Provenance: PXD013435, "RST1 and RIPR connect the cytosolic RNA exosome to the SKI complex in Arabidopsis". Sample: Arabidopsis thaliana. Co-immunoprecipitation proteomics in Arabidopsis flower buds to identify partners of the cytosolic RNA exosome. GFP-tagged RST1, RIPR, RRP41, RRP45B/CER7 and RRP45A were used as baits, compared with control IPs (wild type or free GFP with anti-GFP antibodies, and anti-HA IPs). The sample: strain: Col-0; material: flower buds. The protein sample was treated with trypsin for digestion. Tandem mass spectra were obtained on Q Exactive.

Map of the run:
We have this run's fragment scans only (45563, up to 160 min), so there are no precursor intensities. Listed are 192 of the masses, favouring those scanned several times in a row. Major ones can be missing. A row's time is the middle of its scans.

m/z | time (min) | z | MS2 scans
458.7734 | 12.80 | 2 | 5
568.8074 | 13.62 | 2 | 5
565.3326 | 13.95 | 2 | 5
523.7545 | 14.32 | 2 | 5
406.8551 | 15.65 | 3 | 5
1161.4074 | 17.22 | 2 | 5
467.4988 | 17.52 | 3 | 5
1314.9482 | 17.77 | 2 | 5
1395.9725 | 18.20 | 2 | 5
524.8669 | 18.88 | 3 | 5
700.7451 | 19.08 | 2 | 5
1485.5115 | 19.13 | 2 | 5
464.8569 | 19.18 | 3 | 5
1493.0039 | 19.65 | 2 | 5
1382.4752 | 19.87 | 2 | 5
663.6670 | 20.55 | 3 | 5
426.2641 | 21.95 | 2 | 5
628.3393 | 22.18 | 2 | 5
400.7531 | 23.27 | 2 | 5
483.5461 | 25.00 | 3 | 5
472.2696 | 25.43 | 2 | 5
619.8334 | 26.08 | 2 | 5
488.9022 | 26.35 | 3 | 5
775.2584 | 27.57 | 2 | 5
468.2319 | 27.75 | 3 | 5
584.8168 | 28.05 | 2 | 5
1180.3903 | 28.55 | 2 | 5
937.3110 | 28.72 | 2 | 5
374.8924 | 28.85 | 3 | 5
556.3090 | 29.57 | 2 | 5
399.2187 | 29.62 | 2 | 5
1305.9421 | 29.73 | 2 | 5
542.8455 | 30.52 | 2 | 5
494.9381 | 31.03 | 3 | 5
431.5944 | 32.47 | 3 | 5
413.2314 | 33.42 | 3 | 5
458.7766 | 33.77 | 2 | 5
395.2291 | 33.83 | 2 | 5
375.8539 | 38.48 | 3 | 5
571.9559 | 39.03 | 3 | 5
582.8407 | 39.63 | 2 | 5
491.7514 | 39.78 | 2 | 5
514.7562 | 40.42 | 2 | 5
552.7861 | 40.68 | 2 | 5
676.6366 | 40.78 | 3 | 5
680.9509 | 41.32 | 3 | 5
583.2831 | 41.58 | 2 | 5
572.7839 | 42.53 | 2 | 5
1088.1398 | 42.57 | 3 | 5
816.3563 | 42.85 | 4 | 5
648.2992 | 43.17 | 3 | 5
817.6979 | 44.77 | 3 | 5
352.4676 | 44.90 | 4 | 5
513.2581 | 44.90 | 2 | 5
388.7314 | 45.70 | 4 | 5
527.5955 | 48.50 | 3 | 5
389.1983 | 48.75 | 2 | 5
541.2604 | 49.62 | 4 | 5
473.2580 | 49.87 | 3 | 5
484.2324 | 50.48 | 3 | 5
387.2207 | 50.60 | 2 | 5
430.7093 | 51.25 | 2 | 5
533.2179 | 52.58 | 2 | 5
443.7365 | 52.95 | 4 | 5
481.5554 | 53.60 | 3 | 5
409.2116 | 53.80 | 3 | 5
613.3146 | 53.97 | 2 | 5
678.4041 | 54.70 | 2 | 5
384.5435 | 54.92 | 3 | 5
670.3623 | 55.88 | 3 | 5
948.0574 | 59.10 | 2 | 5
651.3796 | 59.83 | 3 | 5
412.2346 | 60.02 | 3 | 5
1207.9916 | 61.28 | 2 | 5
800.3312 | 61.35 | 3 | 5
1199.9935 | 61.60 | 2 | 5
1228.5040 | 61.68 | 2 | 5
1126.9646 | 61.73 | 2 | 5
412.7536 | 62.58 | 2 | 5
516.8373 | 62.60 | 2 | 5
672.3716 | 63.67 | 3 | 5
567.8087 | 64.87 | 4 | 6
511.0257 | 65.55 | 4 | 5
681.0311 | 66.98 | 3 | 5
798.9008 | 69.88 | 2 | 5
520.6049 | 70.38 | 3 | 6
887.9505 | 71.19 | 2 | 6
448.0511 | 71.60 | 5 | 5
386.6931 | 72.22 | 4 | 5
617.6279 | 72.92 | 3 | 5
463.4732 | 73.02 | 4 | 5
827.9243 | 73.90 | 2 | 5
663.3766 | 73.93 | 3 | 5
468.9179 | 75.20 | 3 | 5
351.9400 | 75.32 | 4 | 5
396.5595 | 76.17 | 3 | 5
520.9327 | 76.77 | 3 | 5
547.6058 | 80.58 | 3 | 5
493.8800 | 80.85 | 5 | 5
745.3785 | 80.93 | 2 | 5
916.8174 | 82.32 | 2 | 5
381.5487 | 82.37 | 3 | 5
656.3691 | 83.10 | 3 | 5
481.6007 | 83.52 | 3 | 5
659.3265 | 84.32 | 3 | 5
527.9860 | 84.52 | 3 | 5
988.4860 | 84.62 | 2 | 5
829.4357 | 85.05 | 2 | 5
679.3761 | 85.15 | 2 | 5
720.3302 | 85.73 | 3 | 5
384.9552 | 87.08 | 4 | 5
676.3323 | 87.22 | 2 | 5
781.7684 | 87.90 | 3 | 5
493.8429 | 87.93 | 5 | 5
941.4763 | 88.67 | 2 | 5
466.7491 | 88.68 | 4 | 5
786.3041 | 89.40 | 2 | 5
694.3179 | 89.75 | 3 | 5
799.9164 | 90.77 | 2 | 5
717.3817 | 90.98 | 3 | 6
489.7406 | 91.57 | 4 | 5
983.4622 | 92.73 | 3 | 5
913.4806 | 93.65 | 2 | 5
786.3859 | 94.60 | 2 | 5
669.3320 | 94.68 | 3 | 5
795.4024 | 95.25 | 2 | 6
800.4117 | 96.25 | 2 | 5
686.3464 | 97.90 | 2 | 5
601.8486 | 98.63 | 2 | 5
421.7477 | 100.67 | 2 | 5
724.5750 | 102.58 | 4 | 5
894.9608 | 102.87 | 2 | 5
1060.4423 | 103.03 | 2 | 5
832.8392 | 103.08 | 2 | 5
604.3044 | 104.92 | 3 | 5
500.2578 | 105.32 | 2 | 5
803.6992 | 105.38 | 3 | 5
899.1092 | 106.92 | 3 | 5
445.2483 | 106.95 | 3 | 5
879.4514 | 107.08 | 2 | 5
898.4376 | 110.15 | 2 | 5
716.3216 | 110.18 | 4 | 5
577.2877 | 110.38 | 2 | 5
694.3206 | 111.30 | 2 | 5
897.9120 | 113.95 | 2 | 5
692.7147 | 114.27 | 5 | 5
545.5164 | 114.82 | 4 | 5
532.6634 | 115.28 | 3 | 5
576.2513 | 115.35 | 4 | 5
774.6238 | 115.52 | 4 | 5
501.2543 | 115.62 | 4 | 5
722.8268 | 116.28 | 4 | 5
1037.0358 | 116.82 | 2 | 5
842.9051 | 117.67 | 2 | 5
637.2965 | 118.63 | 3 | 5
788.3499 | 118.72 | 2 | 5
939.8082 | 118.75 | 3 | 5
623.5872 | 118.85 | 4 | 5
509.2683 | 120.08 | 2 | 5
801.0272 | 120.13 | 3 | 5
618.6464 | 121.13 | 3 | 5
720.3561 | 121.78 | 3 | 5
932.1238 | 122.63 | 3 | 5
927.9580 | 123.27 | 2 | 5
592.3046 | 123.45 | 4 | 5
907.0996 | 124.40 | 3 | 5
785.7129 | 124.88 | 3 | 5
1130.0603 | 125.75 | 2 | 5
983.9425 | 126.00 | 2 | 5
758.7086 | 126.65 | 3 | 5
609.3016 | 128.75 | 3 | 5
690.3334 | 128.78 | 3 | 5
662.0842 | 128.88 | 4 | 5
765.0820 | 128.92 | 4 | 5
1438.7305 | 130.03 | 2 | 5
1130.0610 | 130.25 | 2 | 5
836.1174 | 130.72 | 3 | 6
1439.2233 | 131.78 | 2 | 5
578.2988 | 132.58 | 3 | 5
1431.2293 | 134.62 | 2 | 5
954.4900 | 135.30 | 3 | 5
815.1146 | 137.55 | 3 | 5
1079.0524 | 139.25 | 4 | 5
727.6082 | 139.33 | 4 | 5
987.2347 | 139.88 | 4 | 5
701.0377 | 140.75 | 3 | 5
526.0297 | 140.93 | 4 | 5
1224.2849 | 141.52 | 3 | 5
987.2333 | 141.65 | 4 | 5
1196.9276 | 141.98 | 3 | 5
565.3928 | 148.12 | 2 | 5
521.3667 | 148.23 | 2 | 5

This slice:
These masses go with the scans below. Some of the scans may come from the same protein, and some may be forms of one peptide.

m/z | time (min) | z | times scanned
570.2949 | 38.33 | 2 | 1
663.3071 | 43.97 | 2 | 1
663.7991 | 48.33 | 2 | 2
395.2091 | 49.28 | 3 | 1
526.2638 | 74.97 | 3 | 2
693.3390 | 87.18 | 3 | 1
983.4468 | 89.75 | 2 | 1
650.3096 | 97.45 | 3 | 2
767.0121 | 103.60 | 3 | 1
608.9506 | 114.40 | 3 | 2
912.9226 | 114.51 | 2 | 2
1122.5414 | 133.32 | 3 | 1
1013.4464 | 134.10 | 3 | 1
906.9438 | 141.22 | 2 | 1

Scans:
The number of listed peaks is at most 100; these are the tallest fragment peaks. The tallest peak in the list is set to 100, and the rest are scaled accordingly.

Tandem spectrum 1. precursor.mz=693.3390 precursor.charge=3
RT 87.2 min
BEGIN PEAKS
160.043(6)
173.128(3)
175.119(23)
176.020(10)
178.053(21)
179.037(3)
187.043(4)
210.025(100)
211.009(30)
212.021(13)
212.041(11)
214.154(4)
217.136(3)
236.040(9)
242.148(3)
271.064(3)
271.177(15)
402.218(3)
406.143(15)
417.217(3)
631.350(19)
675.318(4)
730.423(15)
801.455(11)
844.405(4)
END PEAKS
Marked peaks: y1 = 175.119 | y5 = 631.350 | y6 = 730.423 | y7 = 801.455 | a2 = 214.154 | y3 = 417.217 | b2 = 242.148
Candidate sequences:
1) QIFEEGENSNQAVTLNQR via the M+1 peak (90%)

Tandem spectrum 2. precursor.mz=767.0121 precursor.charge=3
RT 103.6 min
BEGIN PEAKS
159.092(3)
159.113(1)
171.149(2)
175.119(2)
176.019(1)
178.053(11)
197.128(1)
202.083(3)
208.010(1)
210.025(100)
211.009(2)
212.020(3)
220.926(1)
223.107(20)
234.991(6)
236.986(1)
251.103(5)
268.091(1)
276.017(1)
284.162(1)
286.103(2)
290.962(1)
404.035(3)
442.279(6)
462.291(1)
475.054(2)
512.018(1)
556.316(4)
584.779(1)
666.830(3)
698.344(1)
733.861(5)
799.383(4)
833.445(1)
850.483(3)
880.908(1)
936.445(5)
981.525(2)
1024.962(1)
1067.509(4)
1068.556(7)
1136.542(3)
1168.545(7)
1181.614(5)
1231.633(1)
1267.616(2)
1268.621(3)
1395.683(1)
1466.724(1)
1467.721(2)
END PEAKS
Marked peaks: a2 = 223.107 | y10 = 1168.545 | y4 = 442.279 | b2 = 251.103 | y13(2+) = 733.861 | y14(2+) = 799.383 | y9 = 1067.509 | y5 = 556.316 | y11 = 1267.616 | y1 = 175.119 | y13 13C = 1467.721 | y18(2+) = 1024.962 | y13 = 1466.724 | y10(2+) = 584.779 | y12 = 1395.683 | y15(2+) = 880.908 | y12(2+) = 698.344
Candidate sequences:
1) SYSSNYMAQVTMENHNPLGR (99%)

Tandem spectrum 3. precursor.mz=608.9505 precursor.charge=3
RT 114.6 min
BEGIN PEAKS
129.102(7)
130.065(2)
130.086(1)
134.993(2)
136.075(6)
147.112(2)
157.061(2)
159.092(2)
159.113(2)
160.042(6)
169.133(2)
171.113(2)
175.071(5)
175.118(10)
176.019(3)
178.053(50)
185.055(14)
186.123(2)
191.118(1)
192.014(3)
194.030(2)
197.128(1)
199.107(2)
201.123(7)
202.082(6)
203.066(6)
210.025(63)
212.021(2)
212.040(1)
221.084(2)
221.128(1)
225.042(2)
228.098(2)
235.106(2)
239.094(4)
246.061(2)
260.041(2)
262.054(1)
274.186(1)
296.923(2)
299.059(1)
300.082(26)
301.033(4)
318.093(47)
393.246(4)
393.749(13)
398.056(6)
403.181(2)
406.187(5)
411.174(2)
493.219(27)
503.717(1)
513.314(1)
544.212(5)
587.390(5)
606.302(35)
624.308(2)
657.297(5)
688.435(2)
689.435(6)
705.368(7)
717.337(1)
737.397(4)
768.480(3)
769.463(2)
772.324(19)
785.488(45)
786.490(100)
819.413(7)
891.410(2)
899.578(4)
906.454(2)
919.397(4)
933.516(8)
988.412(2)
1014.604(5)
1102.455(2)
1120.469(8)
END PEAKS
Marked peaks: y5 = 606.302 | y4 = 493.219 | b6 = 772.324 | y1 = 175.118 | b9 = 1120.469 | y6 = 705.368 | y7 = 819.413 | imm(Y) = 136.075 | b4 = 544.212 | b5 = 657.297 | y3 = 406.187 | b7 = 919.397 | y8 = 906.454 | b9-H2O = 1102.455 | b8-H2O = 988.412 | b3-H2O = 411.174 | b8(2+) = 503.717
Candidate sequences:
1) HYQDLDFSNVLSC(cam)AR (99%)

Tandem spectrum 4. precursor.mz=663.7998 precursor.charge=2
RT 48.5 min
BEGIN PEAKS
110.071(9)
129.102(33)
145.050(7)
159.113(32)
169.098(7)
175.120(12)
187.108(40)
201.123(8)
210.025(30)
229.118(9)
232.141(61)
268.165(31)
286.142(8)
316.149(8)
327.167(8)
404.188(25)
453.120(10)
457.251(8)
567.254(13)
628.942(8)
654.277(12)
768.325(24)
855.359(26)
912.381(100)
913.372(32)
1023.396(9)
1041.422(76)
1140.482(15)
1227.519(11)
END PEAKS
Marked peaks: y9 = 912.381 | y10 = 1041.422 | y2 = 232.141 | b2 = 187.108 | a2 = 159.113 | b3-H2O = 268.165 | y8 = 855.359 | y4 = 404.188 | y7 = 768.325 | y11 = 1140.482 | y5 = 567.254 | y1 = 175.120 | y6 = 654.277 | y12 = 1227.519 | int VE = 229.118 | int SVE = 316.149 | int VE-CO = 201.123 | int VEG = 286.142 | b2-H2O = 169.098
Candidate sequences:
1) VSVEGSNSYGN(deam)GR (99%)

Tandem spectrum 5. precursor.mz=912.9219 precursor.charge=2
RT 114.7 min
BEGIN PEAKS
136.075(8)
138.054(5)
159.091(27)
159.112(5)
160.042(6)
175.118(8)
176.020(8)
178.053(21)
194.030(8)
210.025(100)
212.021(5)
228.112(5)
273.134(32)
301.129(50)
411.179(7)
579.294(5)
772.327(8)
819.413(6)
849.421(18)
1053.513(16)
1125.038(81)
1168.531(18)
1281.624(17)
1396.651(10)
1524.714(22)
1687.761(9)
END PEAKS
The same neutral mass as scan 3, in a different charge state and at about the same time. Recurring here: scan 3's b6, y1 and y7.
Marked peaks: b2 = 301.129 | a2 = 273.134 | y13 = 1524.714 | y10 = 1168.531 | y11 = 1281.624 | y9 = 1053.513 | y12 = 1396.651 | y14 = 1687.761 | b6 = 772.327 | imm(Y) = 136.075 | y1 = 175.118 | b3-H2O = 411.179 | y7 = 819.413
Candidate sequences:
1) HYQDLDFSNVLSC(cam)AR (99%)

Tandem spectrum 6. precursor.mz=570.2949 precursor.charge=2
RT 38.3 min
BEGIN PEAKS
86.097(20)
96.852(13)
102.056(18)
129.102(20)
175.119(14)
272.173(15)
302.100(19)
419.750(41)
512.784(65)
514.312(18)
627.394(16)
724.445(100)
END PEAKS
Marked peaks: y6 = 724.445 | y9(2+) = 512.784 | y7(2+) = 419.750 | imm(L/I) = 86.097 | b3 = 302.100 | y4 = 514.312 | imm(E) = 102.056 | y5 = 627.394 | y2 = 272.173 | y1 = 175.119
Candidate sequences:
1) DGENPLKNPR (99%)

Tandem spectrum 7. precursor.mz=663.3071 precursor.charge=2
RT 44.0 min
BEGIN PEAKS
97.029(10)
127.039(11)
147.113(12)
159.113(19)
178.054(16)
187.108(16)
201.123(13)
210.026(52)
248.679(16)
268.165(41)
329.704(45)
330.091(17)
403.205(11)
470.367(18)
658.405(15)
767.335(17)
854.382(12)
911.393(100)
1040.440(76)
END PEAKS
Compared with scan 4, the neutral mass is about 0.99 Da lighter. Recurring here: scan 4's b2. Shifted by that mass: scan 4's y4 to 403.205, y7 to 767.335, y8 to 854.382, y9 to 911.393, y10 to 1040.440.
Marked peaks: y9 = 911.393 | y10 = 1040.440 | b3-H2O = 268.165 | a2 = 159.113 | y7 = 767.335 | b2 = 187.108 | y8 = 854.382 | y4 = 403.205
Candidate sequences:
1) VSVEGSNSYGNGR (99%)

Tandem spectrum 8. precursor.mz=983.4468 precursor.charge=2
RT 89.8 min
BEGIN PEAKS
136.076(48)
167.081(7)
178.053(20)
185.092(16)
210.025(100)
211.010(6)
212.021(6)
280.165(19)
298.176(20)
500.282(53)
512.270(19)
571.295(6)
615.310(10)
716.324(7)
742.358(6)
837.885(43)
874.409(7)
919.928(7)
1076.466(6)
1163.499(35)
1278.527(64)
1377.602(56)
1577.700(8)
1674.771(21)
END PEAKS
Marked peaks: y12 = 1278.527 | y13 = 1377.602 | y5 = 500.282 | imm(Y) = 136.076 | y16(2+) = 837.885 | y11 = 1163.499 | y16 = 1674.771 | int PSI = 298.176 | int PSIVD = 512.270 | int PSI-H2O = 280.165 | int PS = 185.092 | y6 = 615.310 | y15 = 1577.700 | y8 = 874.409 | int PS-H2O = 167.081 | y10 = 1076.466
Candidate sequences:
1) GAYPSIVDSSDC(cam)VDGPQAK (99%)

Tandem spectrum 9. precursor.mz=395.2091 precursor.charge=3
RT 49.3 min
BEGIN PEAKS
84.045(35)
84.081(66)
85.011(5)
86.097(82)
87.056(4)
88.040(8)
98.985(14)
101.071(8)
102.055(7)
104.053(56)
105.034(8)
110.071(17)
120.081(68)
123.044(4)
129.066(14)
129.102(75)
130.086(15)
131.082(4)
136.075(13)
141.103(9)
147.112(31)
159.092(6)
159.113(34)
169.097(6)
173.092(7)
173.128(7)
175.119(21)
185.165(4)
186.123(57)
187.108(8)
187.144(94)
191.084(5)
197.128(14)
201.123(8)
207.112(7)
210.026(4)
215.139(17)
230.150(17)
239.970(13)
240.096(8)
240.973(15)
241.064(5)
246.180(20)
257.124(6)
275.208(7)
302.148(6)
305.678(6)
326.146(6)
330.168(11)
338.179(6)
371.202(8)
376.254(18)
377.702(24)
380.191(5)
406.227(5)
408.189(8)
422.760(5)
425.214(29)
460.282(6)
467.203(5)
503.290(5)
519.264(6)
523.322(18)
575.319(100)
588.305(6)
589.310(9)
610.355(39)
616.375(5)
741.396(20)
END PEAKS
Marked peaks: y1-H2O = 129.102 | imm(F) = 120.081 | imm(K-NH3) = 84.081 | imm(M) = 104.053 | y5 = 610.355 | imm(Q-NH3) = 84.045 | y1 = 147.112 | b4-H2O = 425.214 | y6 = 741.396 | y3 = 376.254 | y4 = 523.322 | y1-NH3 = 130.086 | a1 = 101.071 | b2-NH3 = 240.096 | y6(2+) = 371.202 | y2 = 275.208 | y5(2+) = 305.678 | b3-H2O = 326.146 | b9(2+) = 519.264 | b2 = 257.124
Candidate sequences:
1) QQSVMSFTKK (99%)

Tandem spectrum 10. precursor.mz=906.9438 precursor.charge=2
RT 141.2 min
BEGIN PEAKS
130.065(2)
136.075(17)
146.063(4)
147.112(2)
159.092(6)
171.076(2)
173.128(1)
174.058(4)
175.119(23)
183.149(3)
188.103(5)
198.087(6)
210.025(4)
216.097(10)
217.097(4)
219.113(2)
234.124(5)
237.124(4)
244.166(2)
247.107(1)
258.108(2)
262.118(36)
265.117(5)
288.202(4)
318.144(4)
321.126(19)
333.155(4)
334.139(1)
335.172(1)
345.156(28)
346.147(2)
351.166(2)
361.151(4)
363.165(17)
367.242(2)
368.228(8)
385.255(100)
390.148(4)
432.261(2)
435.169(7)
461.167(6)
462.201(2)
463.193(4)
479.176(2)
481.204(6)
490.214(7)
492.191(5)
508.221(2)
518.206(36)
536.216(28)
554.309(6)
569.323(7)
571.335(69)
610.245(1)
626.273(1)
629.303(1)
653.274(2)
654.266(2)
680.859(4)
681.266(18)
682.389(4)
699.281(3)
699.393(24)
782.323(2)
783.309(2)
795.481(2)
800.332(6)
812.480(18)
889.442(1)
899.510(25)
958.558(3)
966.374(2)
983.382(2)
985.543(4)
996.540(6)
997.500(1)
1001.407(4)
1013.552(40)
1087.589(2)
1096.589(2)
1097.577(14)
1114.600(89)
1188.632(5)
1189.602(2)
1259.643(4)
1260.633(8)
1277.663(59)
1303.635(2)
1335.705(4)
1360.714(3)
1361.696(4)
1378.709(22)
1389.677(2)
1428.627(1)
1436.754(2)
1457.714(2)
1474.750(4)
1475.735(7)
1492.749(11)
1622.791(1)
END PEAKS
Marked peaks: y3 = 385.255 | y9 = 1114.600 | y4 = 571.335 | y10 = 1277.663 | y8 = 1013.552 | int FN = 262.118 | b4-H2O = 518.206 | int FNT-H2O = 345.156 | b4 = 536.216 | y7 = 899.510 | y5 = 699.393 | y1 = 175.119 | y11 = 1378.709 | b2 = 321.126 | y6 = 812.480 | b5-H2O = 681.266 | int FNT = 363.165 | imm(Y) = 136.075 | y9-NH3 = 1097.577 | y12 = 1492.749 | int NT = 216.097 | y10-NH3 = 1260.633 | y3-NH3 = 368.228 | b3 = 435.169 | y12-NH3 = 1475.735 | int NT-H2O = 198.087 | y4-NH3 = 554.309 | b6 = 800.332 | imm(W) = 159.092 | int TY = 265.117 | int NT-CO = 188.103 | int FN-CO = 234.124 | int TY-CO = 237.124 | b8 = 1001.407 | a1 = 146.063 | y11-NH3 = 1361.696 | y2 = 288.202 | y10-H2O = 1259.643 | b1 = 174.058 | y12-H2O = 1474.750 | y11-H2O(2+) = 680.859 | b5 = 699.281 | y3-H2O = 367.242 | a4 = 508.221 | b6-H2O = 782.323 | y9-H2O = 1096.589 | b11 = 1428.627 | y13-NH3 = 1622.791 | int TY-H2O = 247.107
Candidate sequences:
1) (ac)-MFNTYTNSLQWPIR (99%)

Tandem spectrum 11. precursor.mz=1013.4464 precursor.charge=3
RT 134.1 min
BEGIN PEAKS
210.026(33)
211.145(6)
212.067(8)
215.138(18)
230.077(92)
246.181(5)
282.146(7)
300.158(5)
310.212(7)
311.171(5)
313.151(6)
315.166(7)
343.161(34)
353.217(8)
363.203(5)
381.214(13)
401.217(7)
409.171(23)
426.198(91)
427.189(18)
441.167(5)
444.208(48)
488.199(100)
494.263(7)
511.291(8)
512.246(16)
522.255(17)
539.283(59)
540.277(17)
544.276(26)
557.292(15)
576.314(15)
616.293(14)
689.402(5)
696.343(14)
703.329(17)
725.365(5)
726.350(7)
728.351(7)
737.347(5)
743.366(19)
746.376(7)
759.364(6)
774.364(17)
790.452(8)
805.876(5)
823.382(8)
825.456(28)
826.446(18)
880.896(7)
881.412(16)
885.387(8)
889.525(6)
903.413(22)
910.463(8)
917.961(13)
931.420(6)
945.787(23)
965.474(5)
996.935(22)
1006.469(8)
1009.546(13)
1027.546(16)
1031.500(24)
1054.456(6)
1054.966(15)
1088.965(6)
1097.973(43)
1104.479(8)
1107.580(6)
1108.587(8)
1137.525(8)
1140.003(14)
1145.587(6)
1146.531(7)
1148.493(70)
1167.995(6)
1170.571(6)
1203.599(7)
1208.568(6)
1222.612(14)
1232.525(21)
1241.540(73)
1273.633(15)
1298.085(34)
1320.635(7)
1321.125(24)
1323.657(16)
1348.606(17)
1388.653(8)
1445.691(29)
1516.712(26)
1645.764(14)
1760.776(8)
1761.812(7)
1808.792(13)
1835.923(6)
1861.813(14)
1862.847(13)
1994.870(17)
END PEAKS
Marked peaks: y5 = 488.199 | b2 = 230.077 | b4-H2O = 426.198 | y23(2+) = 1241.540 | y22(2+) = 1148.493 | b5-H2O = 539.283 | b4 = 444.208 | y21(2+) = 1097.973 | y24(2+) = 1298.085 | b3 = 343.161 | y14 = 1445.691 | y15 = 1516.712 | y10 = 1031.500 | y19(2+) = 996.935 | y9 = 903.413 | y23-H2O(2+) = 1232.525 | b6 = 743.366 | b4-NH3 = 427.189 | int LT = 215.138 | y25(2+) = 1348.606 | b5-NH3 = 540.277 | y8 = 774.364 | y7 = 703.329 | y12 = 1273.633 | b5 = 557.292 | y20(2+) 13C = 1054.966 | y16 = 1645.764 | y6 = 616.293 | y18 = 1861.813 | y13 = 1388.653 | b2-H2O = 212.067 | y16(2+) = 823.382 | y9-H2O = 885.387 | y17 = 1760.776 | b6-NH3 = 726.350 | int TLW = 401.217 | a3 = 315.166 | y17(2+) = 880.896 | y20(2+) = 1054.456 | y18(2+) = 931.420 | y21-H2O(2+) = 1088.965 | b6-H2O = 725.365
Candidate sequences:
1) DNLTLWTSDMTDEAGDEIKEASKPDGAE (90%)

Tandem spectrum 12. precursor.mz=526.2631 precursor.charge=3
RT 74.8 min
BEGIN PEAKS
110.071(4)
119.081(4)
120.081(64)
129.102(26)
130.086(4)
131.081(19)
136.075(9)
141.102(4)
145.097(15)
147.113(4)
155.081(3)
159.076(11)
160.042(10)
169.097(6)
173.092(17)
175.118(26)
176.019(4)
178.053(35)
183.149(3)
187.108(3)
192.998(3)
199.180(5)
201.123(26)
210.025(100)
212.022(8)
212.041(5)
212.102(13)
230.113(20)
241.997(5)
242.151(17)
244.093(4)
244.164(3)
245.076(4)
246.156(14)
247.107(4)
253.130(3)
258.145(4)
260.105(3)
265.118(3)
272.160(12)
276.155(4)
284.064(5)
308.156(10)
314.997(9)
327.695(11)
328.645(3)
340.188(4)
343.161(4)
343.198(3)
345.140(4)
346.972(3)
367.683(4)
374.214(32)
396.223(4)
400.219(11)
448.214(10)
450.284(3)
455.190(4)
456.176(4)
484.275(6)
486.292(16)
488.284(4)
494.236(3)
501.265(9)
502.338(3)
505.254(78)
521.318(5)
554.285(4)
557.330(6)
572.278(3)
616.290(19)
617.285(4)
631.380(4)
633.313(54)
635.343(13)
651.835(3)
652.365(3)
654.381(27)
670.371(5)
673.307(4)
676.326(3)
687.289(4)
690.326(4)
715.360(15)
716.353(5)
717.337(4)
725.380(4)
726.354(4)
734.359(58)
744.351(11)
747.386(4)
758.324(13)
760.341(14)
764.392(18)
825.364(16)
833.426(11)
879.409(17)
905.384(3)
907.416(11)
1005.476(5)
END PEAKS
Marked peaks: y4 = 505.254 | y6 = 734.359 | y5 = 633.313 | y3 = 374.214 | y1 = 175.118 | int TAG = 230.113 | y5-NH3 = 616.290 | a2 = 131.081 | y2 = 246.156 | int TAG-H2O = 212.102 | b3 = 272.160 | b4 = 400.219 | y7 = 833.426 | b2 = 159.076 | b8 = 744.351 | b5 = 501.265 | y9 = 1005.476 | y6-H2O = 716.353 | y6(2+) = 367.683 | int AGDV = 343.161 | int TAGD = 345.140 | y6-NH3 = 717.337 | int AGD = 244.093 | y4(2+) = 253.130 | y9-H2O(2+) = 494.236 | int IQT = 343.198 | a3 = 244.164
Candidate sequences:
1) SAIQTAGDVTQMQAR (99%)

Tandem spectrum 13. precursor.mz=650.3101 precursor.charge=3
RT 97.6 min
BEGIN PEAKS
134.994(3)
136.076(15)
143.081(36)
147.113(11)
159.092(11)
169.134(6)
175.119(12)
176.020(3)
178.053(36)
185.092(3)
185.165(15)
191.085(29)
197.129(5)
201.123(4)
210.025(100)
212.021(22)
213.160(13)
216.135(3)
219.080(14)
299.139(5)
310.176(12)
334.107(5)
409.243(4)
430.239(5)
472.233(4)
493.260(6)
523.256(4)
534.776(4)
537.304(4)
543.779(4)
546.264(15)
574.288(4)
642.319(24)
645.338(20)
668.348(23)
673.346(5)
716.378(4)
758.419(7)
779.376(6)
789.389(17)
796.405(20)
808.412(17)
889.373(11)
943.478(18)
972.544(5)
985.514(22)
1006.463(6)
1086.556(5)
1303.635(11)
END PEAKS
Marked peaks: a2 = 191.085 | y5 = 668.348 | y6 = 796.405 | y7 = 943.478 | y14(2+) = 808.412 | imm(Y) = 136.076 | b2 = 219.080 | y2 = 310.176 | y1 = 147.113 | y11 = 1303.635 | b9-H2O = 889.373 | y6-NH3 = 779.376 | b10 = 1006.463 | b3 = 334.107 | y3 = 409.243 | y7(2+) = 472.233 | y12(2+) = 716.378 | y4 = 537.304
Candidate sequences:
1) SMDPSKSSSVFQMQVYK (99%)

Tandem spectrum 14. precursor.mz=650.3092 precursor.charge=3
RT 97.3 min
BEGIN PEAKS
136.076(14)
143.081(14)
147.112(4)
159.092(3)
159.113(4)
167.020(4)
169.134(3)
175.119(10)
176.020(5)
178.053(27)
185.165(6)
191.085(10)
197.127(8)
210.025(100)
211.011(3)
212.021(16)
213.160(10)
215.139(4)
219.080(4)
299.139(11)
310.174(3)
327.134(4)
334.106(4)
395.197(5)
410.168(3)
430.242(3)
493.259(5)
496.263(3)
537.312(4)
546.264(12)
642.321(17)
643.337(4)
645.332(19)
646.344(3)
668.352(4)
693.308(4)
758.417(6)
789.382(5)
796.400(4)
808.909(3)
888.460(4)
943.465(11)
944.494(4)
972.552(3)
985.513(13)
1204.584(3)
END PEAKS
Same precursor as scan 13 and at about the same time. The peaks in common include scan 13's b2, b3, y1, y2, y4, y5, y6 and y7.
Marked peaks: imm(Y) = 136.076 | y7 = 943.465 | a2 = 191.085 | y4 = 537.312 | y5 = 668.352 | b3 = 334.106 | y1 = 147.112 | b2 = 219.080 | y6 = 796.400 | y2 = 310.174
Candidate sequences:
1) SMDPSKSSSVFQMQVYK (90%)

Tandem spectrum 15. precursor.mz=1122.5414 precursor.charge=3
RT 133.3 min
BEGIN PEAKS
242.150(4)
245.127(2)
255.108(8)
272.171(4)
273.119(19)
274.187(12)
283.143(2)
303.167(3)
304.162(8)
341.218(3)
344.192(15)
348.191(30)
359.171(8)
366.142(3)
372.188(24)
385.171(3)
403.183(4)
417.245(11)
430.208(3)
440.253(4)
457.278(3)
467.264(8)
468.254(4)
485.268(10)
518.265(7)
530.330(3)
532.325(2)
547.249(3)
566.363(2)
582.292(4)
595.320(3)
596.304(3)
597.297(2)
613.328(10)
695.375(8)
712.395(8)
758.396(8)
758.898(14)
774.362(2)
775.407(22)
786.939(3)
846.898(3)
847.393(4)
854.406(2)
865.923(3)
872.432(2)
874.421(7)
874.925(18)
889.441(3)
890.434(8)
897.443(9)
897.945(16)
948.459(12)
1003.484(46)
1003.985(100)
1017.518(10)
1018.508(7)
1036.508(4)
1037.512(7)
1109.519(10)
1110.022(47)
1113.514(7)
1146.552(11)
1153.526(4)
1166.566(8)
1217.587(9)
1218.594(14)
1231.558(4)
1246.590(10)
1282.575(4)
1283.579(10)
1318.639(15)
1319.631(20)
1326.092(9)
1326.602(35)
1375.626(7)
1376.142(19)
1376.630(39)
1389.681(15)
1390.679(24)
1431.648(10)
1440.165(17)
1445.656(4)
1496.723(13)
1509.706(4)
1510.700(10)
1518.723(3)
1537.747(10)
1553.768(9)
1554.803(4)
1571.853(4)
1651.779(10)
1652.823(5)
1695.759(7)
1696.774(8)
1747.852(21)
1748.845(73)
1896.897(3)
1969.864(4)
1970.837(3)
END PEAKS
Marked peaks: y16(2+) 13C = 1003.985 | y18(2+) 13C = 1110.022 | y16(2+) = 1003.484 | y21(2+) 13C = 1326.602 | b4 = 372.188 | y6 = 775.407 | b3 = 273.119 | y14(2+) 13C = 897.945 | a4 = 344.192 | y12(2+) 13C = 758.898 | b5 = 485.268 | y18(2+) = 1109.519 | b6 = 613.328 | y21(2+) = 1326.092 | y14(2+) = 897.443 | b5-H2O = 467.264 | b3-H2O = 255.108 | b7-NH3 = 695.375 | y12(2+) = 758.396 | b7 = 712.395 | y7 = 890.434 | y22(2+) = 1375.626 | y2 = 272.171 | a5 = 457.278 | b6-NH3 = 596.304 | int VLQ = 341.218 | b6-H2O = 595.320 | b8 = 872.432 | a3 = 245.127 | y4 = 532.325
Candidate sequences:
1) GTNVLQVC(cam)C(cam)IPDPDYDNREIIDNEFLPR via the M+3 peak (95%)

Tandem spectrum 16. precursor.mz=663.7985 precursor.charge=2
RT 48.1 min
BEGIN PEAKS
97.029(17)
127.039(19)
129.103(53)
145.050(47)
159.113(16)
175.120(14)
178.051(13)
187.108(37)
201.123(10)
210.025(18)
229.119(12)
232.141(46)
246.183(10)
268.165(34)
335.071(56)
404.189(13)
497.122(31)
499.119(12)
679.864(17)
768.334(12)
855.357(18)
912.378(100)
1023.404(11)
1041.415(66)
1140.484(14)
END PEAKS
Same precursor as scan 4 and at about the same time. The peaks in common include that scan's y1, y2, y4, y7, y8, y9, y10 and y11.
Marked peaks: y9 = 912.378 | y10 = 1041.415 | y2 = 232.141 | b2 = 187.108 | b3-H2O = 268.165 | y8 = 855.357 | a2 = 159.113 | y11 = 1140.484 | y1 = 175.120 | y4 = 404.189 | y7 = 768.334 | int VE = 229.119 | y10-H2O = 1023.404 | int VE-CO = 201.123
Candidate sequences:
1) VSVEGSNSYGN(deam)GR (99%)

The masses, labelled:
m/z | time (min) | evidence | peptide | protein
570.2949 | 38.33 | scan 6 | DGENPLKNPR | COBL7
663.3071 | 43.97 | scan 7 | VSVEGSNSYGNGR | TADA
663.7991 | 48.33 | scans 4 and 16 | VSVEGSNSYGN(deam)GR | TADA
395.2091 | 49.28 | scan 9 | QQSVMSFTKK | COBL7
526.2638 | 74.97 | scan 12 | SAIQTAGDVTQMQAR | COBL7
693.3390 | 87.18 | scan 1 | QIFEEGENSNQAVTLNQR via the M+1 peak | TADA
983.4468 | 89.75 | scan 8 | GAYPSIVDSSDC(cam)VDGPQAK | COBL7
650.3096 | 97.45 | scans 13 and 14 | SMDPSKSSSVFQMQVYK | COBL7
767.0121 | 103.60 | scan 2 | SYSSNYMAQVTMENHNPLGR | COBL7
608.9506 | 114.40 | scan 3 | HYQDLDFSNVLSC(cam)AR | COBL7
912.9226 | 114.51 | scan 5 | HYQDLDFSNVLSC(cam)AR | COBL7
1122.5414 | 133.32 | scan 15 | GTNVLQVC(cam)C(cam)IPDPDYDNREIIDNEFLPR via the M+3 peak | COBL7
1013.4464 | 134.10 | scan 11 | DNLTLWTSDMTDEAGDEIKEASKPDGAE | GRF3
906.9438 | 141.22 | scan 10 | (ac)-MFNTYTNSLQWPIR | TADA

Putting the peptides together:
- Scans 1, 4, 7, 10 and 16: 3 peptides of tRNA(adenine(34)) deaminase, chloroplastic (TADA, Q9S7I0). These scans cover residues 1-14, 178-190 and 343-360 of its 1307 residues.
- Scans 2, 3, 5, 6, 8, 9, 12, 13, 14 and 15: 8 peptides of COBRA-like protein 7 (COBL7, Q8GZ17). These scans cover residues 136-150, 187-214, 228-247, 268-301, 334-350, 580-589 and 594-603 of its 661 residues.